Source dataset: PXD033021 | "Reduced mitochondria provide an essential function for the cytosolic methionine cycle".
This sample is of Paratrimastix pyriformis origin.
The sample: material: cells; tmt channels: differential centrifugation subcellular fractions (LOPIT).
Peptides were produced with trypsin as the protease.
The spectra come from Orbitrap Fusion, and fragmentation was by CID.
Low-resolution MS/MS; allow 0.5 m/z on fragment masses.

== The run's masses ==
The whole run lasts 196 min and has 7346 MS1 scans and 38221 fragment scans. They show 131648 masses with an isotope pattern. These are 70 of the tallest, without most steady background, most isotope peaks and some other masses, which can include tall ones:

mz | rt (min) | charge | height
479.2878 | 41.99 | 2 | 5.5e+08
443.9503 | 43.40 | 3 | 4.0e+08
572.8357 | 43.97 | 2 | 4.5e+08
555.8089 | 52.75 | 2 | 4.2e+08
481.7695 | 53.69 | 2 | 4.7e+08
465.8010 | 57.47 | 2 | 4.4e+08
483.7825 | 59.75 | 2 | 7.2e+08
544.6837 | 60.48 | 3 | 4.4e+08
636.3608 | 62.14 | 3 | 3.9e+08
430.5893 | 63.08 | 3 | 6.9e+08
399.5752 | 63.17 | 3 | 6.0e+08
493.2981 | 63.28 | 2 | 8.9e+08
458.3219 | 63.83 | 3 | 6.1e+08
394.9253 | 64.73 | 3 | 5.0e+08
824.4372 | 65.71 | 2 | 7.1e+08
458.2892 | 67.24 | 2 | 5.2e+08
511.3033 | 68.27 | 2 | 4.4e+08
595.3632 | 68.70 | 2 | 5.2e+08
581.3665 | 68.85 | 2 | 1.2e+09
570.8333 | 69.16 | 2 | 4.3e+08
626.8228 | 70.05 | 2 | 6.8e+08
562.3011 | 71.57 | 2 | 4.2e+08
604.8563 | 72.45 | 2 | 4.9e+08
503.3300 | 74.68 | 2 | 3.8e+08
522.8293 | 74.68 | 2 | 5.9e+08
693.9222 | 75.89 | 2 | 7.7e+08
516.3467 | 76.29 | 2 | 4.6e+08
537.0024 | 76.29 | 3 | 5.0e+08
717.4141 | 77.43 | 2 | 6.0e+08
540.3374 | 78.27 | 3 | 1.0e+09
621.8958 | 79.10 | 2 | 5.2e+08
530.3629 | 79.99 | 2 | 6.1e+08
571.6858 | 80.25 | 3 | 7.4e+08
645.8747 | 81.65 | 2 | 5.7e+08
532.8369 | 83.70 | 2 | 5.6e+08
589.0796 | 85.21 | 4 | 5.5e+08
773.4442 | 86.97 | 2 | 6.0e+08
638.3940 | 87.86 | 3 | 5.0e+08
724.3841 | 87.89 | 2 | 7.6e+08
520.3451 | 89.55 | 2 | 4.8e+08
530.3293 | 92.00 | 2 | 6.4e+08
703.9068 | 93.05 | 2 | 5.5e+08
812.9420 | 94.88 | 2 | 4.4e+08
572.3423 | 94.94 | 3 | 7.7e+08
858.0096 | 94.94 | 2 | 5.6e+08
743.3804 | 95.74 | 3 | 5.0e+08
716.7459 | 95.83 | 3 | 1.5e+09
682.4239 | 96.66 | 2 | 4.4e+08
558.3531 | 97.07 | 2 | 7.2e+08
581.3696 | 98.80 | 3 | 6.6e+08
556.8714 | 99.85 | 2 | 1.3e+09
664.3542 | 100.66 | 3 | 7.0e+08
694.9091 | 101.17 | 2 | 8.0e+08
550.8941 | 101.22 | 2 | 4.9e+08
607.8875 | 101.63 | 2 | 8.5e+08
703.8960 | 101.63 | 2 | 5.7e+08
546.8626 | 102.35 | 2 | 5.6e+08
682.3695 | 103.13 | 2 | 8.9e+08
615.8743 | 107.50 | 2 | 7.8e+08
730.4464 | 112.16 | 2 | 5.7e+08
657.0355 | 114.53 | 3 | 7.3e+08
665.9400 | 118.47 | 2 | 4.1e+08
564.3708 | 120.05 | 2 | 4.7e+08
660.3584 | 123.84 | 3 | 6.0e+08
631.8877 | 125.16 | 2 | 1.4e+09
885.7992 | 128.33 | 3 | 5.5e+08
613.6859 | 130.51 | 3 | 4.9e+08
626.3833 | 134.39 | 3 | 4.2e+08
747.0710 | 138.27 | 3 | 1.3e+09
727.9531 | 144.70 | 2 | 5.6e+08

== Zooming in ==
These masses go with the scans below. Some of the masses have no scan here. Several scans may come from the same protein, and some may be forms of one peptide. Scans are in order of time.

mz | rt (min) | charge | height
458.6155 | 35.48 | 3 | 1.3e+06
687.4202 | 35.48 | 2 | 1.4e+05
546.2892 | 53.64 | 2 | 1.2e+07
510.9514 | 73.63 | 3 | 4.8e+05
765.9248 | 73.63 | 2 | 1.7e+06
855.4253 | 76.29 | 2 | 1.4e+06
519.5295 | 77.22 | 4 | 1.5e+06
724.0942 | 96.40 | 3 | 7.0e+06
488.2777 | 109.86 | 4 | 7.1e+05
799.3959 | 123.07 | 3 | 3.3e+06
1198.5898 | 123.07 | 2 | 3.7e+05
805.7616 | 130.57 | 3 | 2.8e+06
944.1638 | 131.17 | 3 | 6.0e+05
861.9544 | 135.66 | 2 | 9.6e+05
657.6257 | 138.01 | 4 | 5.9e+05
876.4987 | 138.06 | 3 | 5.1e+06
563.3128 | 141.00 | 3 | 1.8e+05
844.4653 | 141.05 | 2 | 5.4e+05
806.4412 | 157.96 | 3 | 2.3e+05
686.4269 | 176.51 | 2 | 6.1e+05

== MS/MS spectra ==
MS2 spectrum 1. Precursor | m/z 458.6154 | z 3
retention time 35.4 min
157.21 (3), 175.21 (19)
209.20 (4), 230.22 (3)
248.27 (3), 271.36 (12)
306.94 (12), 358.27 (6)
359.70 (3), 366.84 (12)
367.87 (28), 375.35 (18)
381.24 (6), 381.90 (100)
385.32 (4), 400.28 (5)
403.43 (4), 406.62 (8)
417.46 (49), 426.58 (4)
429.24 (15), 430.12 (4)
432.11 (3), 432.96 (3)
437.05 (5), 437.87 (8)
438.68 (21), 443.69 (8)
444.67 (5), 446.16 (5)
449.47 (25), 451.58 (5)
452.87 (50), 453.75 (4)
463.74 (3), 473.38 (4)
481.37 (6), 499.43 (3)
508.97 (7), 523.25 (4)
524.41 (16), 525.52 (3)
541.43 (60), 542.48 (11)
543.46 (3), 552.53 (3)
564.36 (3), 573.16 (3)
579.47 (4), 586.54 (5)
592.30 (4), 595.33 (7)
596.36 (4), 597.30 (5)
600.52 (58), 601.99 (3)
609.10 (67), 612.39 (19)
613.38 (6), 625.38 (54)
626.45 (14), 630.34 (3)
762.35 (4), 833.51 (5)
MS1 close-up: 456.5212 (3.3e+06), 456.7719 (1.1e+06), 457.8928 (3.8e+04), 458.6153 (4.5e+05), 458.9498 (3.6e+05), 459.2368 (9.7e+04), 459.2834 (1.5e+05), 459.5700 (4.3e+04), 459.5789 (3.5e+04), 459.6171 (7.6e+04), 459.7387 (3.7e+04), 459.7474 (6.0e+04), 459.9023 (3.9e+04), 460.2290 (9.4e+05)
Putative peptide: (tmt)-QAPVHAPIRR (99%)
Peak assignments:
- 175.21: y1
- 271.36: y4 2+
- 306.94: y5 2+
- 358.27: b1
- 375.35: y6 2+
- 381.90: b5 2+
- 417.46: b6 2+
- 429.24: b2
- 430.12: b2 M+1
- 452.87: precursor-H2O 3+
- 473.38: y8 2+
- 508.97: y9 2+
- 524.41: y4-NH3
- 525.52: y4-NH3 M+1
- 541.43: y4
- 542.48: y4 M+1
- 600.52: b9 2+
- 612.39: y5
- 613.38: y5 M+1
- 625.38: b4
- 626.45: b4 M+1
- 762.35: b5
- 833.51: b6

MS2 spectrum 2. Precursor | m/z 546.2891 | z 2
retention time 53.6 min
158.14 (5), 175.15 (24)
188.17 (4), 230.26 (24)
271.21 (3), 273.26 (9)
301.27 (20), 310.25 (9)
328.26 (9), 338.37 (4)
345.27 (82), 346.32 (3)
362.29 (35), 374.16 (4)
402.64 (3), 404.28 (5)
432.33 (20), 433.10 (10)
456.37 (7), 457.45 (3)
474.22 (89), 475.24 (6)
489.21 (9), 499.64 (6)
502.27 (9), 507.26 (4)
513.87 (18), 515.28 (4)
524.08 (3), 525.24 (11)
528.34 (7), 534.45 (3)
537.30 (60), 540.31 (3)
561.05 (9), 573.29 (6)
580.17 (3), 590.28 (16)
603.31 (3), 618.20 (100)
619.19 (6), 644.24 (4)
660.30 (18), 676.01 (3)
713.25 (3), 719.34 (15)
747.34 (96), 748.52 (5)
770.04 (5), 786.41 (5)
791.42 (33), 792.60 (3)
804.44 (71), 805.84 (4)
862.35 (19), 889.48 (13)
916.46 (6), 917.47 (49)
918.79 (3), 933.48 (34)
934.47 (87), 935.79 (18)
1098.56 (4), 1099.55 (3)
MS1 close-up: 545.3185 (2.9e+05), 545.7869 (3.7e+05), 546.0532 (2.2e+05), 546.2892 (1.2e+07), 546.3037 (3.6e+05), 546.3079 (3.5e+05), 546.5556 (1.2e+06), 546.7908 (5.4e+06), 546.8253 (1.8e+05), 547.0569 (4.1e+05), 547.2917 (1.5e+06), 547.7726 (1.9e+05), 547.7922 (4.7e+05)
Putative peptide: (tmt)-AMGEEGLR (99%)
Peak assignments:
- 158.14: y1-NH3
- 175.15: y1
- 271.21: y2-NH3
- 273.26: a1
- 301.27: b1
- 328.26: y3-NH3
- 345.27: y3
- 404.28: a2
- 432.33: b2
- 456.37: y4-H2O
- 474.22: y4
- 475.24: y4 M+1
- 489.21: b3
- 537.30: precursor-H2O 2+
- 603.31: y5
- 618.20: b4
- 619.19: b4 M+1
- 660.30: y6
- 747.34: b5
- 748.52: b5 M+1
- 786.41: b6-H2O
- 791.42: y7
- 792.60: y7 M+1
- 804.44: b6
- 889.48: a7
- 917.47: b7

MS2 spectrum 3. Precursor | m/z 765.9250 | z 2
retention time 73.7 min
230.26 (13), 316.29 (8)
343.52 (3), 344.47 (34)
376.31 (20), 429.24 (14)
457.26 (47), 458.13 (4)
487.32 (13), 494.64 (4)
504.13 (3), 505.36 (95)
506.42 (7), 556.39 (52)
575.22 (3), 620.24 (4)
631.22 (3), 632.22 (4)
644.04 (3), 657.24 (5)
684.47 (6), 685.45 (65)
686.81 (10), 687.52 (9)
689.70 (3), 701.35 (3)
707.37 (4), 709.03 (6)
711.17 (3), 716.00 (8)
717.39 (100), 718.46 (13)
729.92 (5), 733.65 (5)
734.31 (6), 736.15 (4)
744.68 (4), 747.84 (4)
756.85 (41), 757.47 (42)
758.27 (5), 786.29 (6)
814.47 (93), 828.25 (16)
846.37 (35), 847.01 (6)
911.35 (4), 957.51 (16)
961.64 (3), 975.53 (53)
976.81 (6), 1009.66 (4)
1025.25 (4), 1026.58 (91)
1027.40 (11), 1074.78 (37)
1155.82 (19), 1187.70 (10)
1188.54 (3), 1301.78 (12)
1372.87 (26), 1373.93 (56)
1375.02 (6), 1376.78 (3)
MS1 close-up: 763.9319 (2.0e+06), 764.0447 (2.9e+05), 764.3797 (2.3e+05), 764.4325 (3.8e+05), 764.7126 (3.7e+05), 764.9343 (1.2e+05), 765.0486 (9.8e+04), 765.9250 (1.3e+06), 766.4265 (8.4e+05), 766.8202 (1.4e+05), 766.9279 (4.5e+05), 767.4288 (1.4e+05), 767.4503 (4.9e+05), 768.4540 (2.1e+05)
Putative peptide: (tmt)-NLVEEPDEK(tmt) (99%)
Peak assignments:
- 316.29: a1
- 376.31: y1
- 429.24: a2
- 457.26: b2
- 458.13: b2 M+1
- 487.32: y2-H2O
- 505.36: y2
- 506.42: y2 M+1
- 556.39: b3
- 620.24: y3
- 685.45: b4
- 717.39: y4
- 718.46: y4 M+1
- 756.85: precursor-H2O 2+
- 814.47: b5
- 846.37: y5
- 957.51: y6-H2O
- 975.53: y6
- 1009.66: b7-NH3
- 1026.58: b7
- 1027.40: b7 M+1
- 1074.78: y7
- 1187.70: y8
- 1188.54: y8 M+1

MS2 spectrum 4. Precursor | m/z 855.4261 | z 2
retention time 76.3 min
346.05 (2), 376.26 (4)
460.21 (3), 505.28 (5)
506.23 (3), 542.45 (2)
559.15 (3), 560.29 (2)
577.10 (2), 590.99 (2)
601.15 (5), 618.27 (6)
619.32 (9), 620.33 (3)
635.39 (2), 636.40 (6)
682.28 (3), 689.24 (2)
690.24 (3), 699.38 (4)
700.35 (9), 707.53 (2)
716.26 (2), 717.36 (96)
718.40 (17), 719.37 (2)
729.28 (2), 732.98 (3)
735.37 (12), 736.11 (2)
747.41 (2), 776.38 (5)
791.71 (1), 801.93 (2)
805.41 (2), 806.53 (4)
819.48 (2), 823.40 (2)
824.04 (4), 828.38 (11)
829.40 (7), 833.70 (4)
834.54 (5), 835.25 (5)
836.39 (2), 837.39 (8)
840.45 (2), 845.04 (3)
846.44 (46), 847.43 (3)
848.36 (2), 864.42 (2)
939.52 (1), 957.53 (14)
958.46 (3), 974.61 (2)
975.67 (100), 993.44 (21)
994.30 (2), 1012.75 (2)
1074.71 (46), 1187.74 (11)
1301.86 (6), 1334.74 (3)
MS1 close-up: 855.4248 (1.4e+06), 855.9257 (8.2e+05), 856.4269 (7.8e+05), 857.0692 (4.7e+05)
Relative to scan 3, this peptide measures about 179.00 Da heavier. The peaks in common include that scan's y1, y3, y4, y6, y7 and y8. Shifted by that mass: that scan's b2 to 636.40 (b6 here), b3 to 735.37 (b7 here), b4 to 864.42 (b8 here), b5 to 993.44 (b9 here).
Putative peptide: GTSYNLVEEPDEK(tmt) (99%)
Peak assignments:
- 376.26: y1
- 618.27: b6-H2O
- 619.32: b6-NH3
- 620.33: y3
- 636.40: b6
- 699.38: y4-H2O
- 700.35: y4-NH3
- 717.36: y4
- 718.40: y4 M+1
- 732.98: y10 2+
- 735.37: b7
- 776.38: y11 2+
- 828.38: y5-H2O
- 864.42: b8
- 957.53: y6-H2O
- 975.67: y6
- 993.44: b9
- 994.30: b9 M+1
- 1074.71: y7
- 1187.74: y8

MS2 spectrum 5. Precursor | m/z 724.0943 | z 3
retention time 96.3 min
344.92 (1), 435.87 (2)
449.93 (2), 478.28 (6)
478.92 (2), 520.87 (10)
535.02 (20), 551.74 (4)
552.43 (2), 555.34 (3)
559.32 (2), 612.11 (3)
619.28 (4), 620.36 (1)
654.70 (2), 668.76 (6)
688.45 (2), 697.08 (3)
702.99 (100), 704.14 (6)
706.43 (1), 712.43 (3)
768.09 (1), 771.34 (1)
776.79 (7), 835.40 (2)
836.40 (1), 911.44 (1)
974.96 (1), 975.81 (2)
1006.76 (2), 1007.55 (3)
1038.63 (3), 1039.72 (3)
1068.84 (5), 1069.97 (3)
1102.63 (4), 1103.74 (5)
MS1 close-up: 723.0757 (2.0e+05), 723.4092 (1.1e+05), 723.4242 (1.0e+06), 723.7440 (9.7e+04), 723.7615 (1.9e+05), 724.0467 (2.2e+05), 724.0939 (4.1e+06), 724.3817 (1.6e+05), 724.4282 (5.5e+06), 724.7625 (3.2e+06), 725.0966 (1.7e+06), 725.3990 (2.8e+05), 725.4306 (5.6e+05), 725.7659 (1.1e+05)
Putative peptide: (tmt)-TK(tmt)PIGLPGLSEPTVM(ox)R (99%)
Peak assignments:
- 478.28: b5 2+
- 535.02: b6 2+
- 551.74: y10 2+
- 612.11: b8 2+
- 619.28: y5
- 620.36: y5 M+1
- 668.76: b9 2+
- 702.99: b10-H2O 2+
- 776.79: b11 2+
- 835.40: y7
- 1068.84: b6
- 1069.97: b6 M+1
- 1102.63: y10

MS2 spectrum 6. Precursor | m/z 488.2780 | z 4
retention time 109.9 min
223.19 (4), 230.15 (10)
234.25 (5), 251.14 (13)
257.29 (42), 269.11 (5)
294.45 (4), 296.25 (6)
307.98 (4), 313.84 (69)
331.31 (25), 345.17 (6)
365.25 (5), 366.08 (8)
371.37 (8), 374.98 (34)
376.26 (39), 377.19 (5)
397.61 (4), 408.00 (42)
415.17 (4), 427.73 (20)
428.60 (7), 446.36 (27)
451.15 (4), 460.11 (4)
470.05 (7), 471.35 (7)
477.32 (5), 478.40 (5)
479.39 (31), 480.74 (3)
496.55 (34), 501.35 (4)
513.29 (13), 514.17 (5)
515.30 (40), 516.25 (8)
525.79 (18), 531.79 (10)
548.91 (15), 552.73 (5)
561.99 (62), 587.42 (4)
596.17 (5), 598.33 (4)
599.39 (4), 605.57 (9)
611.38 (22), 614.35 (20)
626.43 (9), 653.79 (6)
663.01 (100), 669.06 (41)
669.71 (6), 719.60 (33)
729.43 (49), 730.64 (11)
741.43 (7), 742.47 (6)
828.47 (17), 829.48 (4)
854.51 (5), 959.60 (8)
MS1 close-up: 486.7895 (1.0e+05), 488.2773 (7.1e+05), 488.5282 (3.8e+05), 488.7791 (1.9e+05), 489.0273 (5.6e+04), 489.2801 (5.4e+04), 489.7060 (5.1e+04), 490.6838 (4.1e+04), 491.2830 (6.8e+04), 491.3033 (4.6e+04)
Putative peptide: (tmt)-DLGVDVMHLN(deam)LHK(tmt) (99%)
Peak assignments:
- 257.29: y2 2+
- 313.84: y3 2+
- 331.31: y6 3+
- 345.17: b1
- 371.37: y4 2+
- 374.98: y7 3+
- 376.26: y1
- 377.19: y1 M+1
- 408.00: y8 3+
- 427.73: y5 2+
- 446.36: y9 3+
- 479.39: y10 3+
- 496.55: y6 2+
- 513.29: y2
- 514.17: y2 M+1
- 515.30: b3
- 516.25: b3 M+1
- 525.79: b12 3+
- 548.91: b8 2+
- 561.99: y7 2+
- 605.57: b9 2+
- 611.38: y8 2+
- 614.35: b4
- 626.43: y3
- 663.01: b10 2+
- 669.06: y9 2+
- 719.60: b11 2+
- 729.43: b5
- 741.43: y4
- 828.47: b6
- 829.48: b6 M+1
- 854.51: y5
- 959.60: b7

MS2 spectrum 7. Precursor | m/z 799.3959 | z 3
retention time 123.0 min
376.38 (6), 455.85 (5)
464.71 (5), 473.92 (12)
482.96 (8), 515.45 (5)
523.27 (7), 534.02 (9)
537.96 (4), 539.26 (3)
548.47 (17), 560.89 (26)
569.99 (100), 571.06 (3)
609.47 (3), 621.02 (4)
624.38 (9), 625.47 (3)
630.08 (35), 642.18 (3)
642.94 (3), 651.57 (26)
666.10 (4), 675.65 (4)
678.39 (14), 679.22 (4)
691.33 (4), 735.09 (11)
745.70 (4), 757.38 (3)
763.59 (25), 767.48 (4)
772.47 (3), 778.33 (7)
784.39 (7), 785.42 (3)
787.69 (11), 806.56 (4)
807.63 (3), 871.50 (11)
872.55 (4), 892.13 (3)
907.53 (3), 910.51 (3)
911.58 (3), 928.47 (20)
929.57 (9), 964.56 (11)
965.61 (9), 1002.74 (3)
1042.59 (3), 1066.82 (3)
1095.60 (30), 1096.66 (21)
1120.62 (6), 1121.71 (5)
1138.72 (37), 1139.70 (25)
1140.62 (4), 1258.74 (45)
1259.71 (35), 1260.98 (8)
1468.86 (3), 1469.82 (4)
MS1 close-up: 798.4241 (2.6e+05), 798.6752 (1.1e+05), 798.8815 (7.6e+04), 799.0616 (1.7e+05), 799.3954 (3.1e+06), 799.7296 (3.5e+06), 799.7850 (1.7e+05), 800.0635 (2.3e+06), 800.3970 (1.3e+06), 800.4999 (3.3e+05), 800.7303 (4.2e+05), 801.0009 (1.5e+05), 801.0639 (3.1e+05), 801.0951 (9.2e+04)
Putative peptide: (tmt)-NFSLDTGMYPLGSC(cam)TM(ox)K(tmt) (99%)
Peak assignments:
- 376.38: y1
- 482.96: b7 2+
- 523.27: y2
- 548.47: b8 2+
- 560.89: y8-H2O 2+
- 569.99: y8 2+
- 621.02: b9-H2O 2+
- 624.38: y3
- 625.47: y3 M+1
- 630.08: b9 2+
- 651.57: y9 2+
- 678.39: b10 2+
- 691.33: b4
- 735.09: b11 2+
- 763.59: b12 2+
- 767.48: y4-NH3
- 784.39: y4
- 785.42: y4 M+1
- 806.56: b5
- 871.50: y5
- 872.55: y5 M+1
- 907.53: b6
- 928.47: y6
- 929.57: y6 M+1
- 964.56: b7
- 1095.60: b8
- 1096.66: b8 M+1
- 1120.62: y8-H2O
- 1121.71: y8-H2O M+1
- 1138.72: y8
- 1139.70: y8 M+1
- 1258.74: b9
- 1259.71: b9 M+1
- 1468.86: b11

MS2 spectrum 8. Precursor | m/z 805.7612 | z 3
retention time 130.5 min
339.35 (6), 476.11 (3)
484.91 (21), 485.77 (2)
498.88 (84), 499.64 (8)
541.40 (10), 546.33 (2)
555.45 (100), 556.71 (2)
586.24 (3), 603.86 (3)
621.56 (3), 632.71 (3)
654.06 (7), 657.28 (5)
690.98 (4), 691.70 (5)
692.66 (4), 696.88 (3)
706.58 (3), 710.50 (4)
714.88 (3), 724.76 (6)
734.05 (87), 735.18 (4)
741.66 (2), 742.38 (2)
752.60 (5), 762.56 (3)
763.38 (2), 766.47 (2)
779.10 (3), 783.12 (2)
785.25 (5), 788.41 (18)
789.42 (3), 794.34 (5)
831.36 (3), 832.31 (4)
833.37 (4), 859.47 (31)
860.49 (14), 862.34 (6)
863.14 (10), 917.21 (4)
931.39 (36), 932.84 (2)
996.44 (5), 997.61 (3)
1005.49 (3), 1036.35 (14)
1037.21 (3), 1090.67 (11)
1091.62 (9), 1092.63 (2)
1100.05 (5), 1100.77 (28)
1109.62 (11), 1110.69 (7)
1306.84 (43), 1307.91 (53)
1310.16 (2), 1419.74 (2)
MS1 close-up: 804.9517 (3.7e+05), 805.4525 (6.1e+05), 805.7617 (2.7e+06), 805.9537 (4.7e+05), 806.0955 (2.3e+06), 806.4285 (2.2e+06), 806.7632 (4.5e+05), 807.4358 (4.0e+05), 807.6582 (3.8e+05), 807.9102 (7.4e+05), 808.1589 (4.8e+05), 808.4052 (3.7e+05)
Putative peptide: (tmt)-INEAMAHLPGFAEIHPLQPT (99%)
Peak assignments:
- 498.88: b7 2+
- 555.45: y5 or b8 2+
- 603.86: b9 2+
- 657.28: b4
- 710.50: y13 2+
- 734.05: b18 3+
- 741.66: b12 2+
- 779.10: y14 2+
- 788.41: b5
- 789.42: b5 M+1
- 859.47: b6
- 860.49: b6 M+1
- 931.39: b15 2+
- 996.44: b7
- 997.61: b7 M+1
- 1005.49: y9
- 1036.35: b17 2+
- 1100.05: b18 2+
- 1109.62: b8
- 1110.69: b8 M+1
- 1306.84: y12
- 1419.74: y13

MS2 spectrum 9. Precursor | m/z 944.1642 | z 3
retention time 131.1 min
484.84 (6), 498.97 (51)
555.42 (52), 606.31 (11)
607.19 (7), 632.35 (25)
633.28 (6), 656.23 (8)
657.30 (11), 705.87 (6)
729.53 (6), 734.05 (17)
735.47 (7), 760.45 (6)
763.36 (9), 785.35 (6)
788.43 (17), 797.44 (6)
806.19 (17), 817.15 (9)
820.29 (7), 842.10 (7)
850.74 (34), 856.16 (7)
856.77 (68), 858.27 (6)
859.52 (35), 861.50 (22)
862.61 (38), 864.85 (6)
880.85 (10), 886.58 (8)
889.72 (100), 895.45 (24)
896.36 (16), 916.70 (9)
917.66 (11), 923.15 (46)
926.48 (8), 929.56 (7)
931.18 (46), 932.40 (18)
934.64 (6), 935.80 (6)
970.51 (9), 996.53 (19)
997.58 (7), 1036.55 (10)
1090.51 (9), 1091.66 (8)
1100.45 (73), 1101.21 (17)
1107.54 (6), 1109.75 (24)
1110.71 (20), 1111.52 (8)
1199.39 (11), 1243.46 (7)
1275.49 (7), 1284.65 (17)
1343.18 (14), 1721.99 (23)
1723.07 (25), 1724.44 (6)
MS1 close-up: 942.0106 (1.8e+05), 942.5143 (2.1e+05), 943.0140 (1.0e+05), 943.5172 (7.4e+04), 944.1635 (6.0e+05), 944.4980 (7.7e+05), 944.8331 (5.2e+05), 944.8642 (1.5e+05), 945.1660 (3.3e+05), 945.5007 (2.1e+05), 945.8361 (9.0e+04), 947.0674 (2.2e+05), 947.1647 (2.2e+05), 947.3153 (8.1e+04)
Against scan 8, this peptide measures about 415.21 Da heavier. Recurring here: that scan's b6, b7, b7 2+, b8, b15 2+, b17 2+, b18 2+ and b18 3+. Shifted by that mass: that scan's y12 to 1721.99 (y16 here).
Putative peptide: (tmt)-INEAMAHLPGFAEIHPLQPTSTVQ (99%)
Peak assignments:
- 498.97: b7 2+
- 555.42: b8 2+
- 632.35: y6
- 633.28: y6 M+1
- 657.30: b4
- 705.87: b11 2+
- 734.05: b18 3+
- 760.45: y7
- 788.43: b5
- 806.19: b13 2+
- 859.52: b6
- 861.50: y16 2+
- 862.61: b14 2+
- 931.18: b15 2+
- 970.51: y9
- 996.53: b7
- 997.58: b7 M+1
- 1036.55: b17 2+
- 1090.51: y10-NH3
- 1100.45: b18 2+
- 1107.54: y10
- 1109.75: b8
- 1110.71: b8 M+1
- 1199.39: b20 2+
- 1284.65: b22-NH3 2+ or b22-H2O 2+
- 1343.18: b23 2+
- 1721.99: y16
- 1723.07: y16 M+1

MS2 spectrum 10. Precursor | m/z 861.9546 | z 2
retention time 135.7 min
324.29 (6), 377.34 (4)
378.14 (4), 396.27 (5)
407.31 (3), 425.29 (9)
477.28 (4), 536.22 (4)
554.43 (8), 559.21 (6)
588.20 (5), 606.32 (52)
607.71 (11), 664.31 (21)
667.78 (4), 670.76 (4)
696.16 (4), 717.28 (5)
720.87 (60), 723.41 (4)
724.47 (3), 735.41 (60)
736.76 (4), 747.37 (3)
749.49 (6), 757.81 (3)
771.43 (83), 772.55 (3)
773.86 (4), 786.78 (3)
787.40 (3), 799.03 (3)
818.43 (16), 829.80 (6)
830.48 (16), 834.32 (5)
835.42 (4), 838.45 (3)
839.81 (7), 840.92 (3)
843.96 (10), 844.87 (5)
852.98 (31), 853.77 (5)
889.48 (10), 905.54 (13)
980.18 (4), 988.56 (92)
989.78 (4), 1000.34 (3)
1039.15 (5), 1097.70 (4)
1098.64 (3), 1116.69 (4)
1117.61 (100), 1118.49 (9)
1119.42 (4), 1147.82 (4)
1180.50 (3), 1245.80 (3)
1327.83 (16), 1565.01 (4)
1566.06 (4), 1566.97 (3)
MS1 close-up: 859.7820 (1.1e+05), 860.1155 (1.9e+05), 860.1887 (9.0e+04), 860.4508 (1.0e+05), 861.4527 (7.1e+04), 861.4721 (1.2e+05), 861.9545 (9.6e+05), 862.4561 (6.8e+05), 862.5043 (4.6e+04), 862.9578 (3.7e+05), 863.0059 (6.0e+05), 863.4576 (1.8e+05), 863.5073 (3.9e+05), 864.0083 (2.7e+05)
Putative peptide: (tmt)-ADETTAAVEPILTY (90%)
Peak assignments:
- 396.27: y3
- 606.32: y5
- 735.41: y6
- 747.37: b5
- 818.43: b6
- 852.98: precursor-H2O 2+
- 889.48: b7
- 905.54: y8
- 988.56: b8
- 1117.61: b9
- 1118.49: b9 M+1
- 1327.83: b11

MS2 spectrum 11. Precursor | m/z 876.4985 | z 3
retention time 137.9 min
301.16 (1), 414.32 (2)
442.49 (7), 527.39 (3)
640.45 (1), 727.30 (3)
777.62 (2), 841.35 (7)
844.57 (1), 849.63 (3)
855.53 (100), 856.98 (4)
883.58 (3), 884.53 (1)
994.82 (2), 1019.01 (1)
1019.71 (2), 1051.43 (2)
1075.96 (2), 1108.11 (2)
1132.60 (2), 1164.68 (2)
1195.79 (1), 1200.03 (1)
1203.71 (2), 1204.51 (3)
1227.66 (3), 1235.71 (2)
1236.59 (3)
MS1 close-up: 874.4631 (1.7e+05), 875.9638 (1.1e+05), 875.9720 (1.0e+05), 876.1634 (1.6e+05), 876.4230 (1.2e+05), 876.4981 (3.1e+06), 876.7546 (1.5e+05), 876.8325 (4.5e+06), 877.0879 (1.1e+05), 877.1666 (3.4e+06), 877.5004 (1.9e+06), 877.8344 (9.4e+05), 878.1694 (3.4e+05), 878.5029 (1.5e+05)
Putative peptide: (tmt)-ALIINEPLIFEM(ox)DRPGLTALR (90%)
Peak assignments:
- 414.32: b2
- 527.39: b3
- 640.45: b4
- 855.53: a6
- 1227.66: b20 2+

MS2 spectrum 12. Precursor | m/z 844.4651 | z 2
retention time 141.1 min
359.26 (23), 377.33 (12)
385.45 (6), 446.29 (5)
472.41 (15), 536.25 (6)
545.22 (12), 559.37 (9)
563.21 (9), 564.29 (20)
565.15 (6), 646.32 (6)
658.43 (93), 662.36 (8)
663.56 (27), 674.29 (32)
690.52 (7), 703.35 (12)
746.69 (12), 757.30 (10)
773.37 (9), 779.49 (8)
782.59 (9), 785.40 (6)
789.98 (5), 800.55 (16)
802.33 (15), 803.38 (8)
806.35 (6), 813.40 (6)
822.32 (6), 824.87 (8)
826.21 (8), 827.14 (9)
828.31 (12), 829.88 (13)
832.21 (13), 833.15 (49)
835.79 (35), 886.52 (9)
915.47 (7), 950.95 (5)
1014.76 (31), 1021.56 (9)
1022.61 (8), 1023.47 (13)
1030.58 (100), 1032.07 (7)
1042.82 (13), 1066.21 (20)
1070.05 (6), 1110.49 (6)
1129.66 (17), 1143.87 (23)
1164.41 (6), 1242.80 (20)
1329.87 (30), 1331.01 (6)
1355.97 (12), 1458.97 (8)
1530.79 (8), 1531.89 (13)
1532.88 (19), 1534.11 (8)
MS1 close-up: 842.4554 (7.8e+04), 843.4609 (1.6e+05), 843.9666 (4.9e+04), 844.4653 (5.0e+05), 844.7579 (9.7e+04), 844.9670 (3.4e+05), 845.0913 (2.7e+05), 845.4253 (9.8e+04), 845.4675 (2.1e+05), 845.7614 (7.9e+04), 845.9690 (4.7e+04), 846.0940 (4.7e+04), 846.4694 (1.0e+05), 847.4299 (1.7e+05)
Putative peptide: (tmt)-EWEQLDVLLGTR (99%)
Peak assignments:
- 359.26: b1
- 446.29: y4
- 545.22: b2
- 559.37: y5
- 646.32: a3
- 658.43: y6
- 674.29: b3
- 773.37: y7
- 785.40: b4-NH3
- 802.33: b4
- 803.38: b4 M+1
- 835.79: precursor-H2O 2+
- 886.52: y8
- 915.47: b5
- 1014.76: y9
- 1030.58: b6
- 1129.66: b7
- 1143.87: y10
- 1242.80: b8
- 1329.87: y11
- 1331.01: y11 M+1
- 1355.97: b9

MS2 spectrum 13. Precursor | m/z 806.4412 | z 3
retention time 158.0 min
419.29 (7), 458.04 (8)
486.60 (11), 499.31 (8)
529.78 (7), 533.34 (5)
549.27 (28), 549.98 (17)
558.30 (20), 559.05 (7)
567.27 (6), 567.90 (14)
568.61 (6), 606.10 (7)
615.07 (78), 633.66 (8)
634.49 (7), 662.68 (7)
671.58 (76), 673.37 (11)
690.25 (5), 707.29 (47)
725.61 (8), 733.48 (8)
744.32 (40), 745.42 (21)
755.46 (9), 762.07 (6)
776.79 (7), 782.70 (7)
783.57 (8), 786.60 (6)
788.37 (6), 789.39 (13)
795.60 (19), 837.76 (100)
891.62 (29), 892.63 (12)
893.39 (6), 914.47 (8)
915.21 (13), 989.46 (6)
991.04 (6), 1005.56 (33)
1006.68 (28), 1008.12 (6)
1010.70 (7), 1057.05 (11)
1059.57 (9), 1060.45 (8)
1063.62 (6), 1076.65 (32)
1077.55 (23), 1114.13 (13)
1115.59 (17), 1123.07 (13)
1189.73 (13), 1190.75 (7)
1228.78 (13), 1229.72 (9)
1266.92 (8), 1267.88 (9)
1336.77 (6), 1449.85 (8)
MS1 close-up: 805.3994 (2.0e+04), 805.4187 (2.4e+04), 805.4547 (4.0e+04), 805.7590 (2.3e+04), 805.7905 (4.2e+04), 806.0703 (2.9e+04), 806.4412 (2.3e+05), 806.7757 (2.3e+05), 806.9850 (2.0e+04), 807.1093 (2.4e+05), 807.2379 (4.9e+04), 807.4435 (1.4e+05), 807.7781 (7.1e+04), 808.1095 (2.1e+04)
Putative peptide: (tmt)-INTDLQGSGLIANFPVELMR (99%)
Peak assignments:
- 419.29: y3
- 486.60: b7 2+
- 558.30: b3
- 606.10: b10-H2O 2+
- 615.07: b10 2+
- 671.58: b11 2+
- 673.37: b4
- 707.29: b12 2+
- 744.32: y6
- 745.42: y6 M+1
- 786.60: b5
- 837.76: b14 2+
- 891.62: y7
- 892.63: y7 M+1
- 914.47: b6
- 991.04: b17-H2O 2+
- 1005.56: y8
- 1057.05: b18 2+
- 1059.57: y9-NH3
- 1076.65: y9
- 1077.55: y9 M+1
- 1115.59: b9
- 1189.73: y10
- 1190.75: y10 M+1
- 1228.78: b10
- 1229.72: b10 M+1

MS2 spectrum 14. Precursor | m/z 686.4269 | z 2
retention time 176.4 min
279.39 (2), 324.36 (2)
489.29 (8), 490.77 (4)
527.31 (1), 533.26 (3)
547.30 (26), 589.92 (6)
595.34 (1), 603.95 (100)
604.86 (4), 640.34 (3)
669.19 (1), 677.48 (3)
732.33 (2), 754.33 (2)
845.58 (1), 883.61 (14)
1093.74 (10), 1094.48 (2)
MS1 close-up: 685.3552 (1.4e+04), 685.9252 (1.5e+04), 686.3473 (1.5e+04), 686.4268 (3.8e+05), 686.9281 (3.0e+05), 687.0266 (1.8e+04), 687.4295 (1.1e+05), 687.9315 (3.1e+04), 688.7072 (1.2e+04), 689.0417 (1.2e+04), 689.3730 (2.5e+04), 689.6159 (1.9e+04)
Putative peptide: (tmt)-ALIINEPLIF (99%)
Peak assignments:
- 489.29: y4
- 527.31: b3
- 640.34: b4
- 677.48: precursor-H2O 2+
- 732.33: y6
- 883.61: b6
- 1093.74: b8

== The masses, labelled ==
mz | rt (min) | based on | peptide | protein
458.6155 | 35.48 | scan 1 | (tmt)-QAPVHAPIRR | glycine dehydrogenase (aminomethyl-transferring) (B0F466)
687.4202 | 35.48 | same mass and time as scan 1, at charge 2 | (tmt)-QAPVHAPIRR | glycine dehydrogenase (aminomethyl-transferring) (B0F466)
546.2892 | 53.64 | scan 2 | (tmt)-AMGEEGLR | glycine dehydrogenase (aminomethyl-transferring) (B0F466)
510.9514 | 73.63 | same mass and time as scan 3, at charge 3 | (tmt)-NLVEEPDEK(tmt) | glycine dehydrogenase (aminomethyl-transferring) (B0F466)
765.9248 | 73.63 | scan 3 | (tmt)-NLVEEPDEK(tmt) | glycine dehydrogenase (aminomethyl-transferring) (B0F466)
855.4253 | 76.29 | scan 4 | GTSYNLVEEPDEK(tmt) | glycine dehydrogenase (aminomethyl-transferring) (B0F466)
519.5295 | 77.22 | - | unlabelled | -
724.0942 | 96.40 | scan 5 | (tmt)-TK(tmt)PIGLPGLSEPTVM(ox)R | glycine dehydrogenase (aminomethyl-transferring) (B0F466)
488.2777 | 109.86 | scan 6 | (tmt)-DLGVDVMHLN(deam)LHK(tmt) | glycine dehydrogenase (aminomethyl-transferring) (B0F466)
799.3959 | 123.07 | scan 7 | (tmt)-NFSLDTGMYPLGSC(cam)TM(ox)K(tmt) | glycine dehydrogenase (aminomethyl-transferring) (B0F466)
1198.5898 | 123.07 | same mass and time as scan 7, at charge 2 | (tmt)-NFSLDTGMYPLGSC(cam)TM(ox)K(tmt) | glycine dehydrogenase (aminomethyl-transferring) (B0F466)
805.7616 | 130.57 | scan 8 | (tmt)-INEAMAHLPGFAEIHPLQPT | glycine dehydrogenase (aminomethyl-transferring) (B0F466)
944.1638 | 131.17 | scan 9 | (tmt)-INEAMAHLPGFAEIHPLQPTSTVQ | glycine dehydrogenase (aminomethyl-transferring) (B0F466)
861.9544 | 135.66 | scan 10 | (tmt)-ADETTAAVEPILTY | glycine dehydrogenase (aminomethyl-transferring) (B0F466)
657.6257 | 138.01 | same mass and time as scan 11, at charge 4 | (tmt)-ALIINEPLIFEM(ox)DRPGLTALR | glycine dehydrogenase (aminomethyl-transferring) (B0F466)
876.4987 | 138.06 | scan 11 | (tmt)-ALIINEPLIFEM(ox)DRPGLTALR | glycine dehydrogenase (aminomethyl-transferring) (B0F466)
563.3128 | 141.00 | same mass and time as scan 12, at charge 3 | (tmt)-EWEQLDVLLGTR | non-specific serine/threonine protein kinase (A0ABQ8U793)
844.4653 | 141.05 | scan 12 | (tmt)-EWEQLDVLLGTR | non-specific serine/threonine protein kinase (A0ABQ8U793)
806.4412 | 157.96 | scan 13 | (tmt)-INTDLQGSGLIANFPVELMR | non-specific serine/threonine protein kinase (A0ABQ8U793)
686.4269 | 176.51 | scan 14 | (tmt)-ALIINEPLIF | glycine dehydrogenase (aminomethyl-transferring) (B0F466)

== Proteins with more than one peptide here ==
- Scans 1, 2, 3, 4, 5, 6, 7, 8, 9, 10, 11 and 14: 12 peptides of glycine dehydrogenase (aminomethyl-transferring) (B0F466). These scans cover residues 20-40, 58-73, 82-98, 103-126, 278-290, 325-337, 361-368 and 480-503 of its 507 residues.
- Scans 12 and 13: 2 peptides of non-specific serine/threonine protein kinase (PAPYR_9921, A0ABQ8U793). These scans cover residues 2344-2375 of its 2478 residues.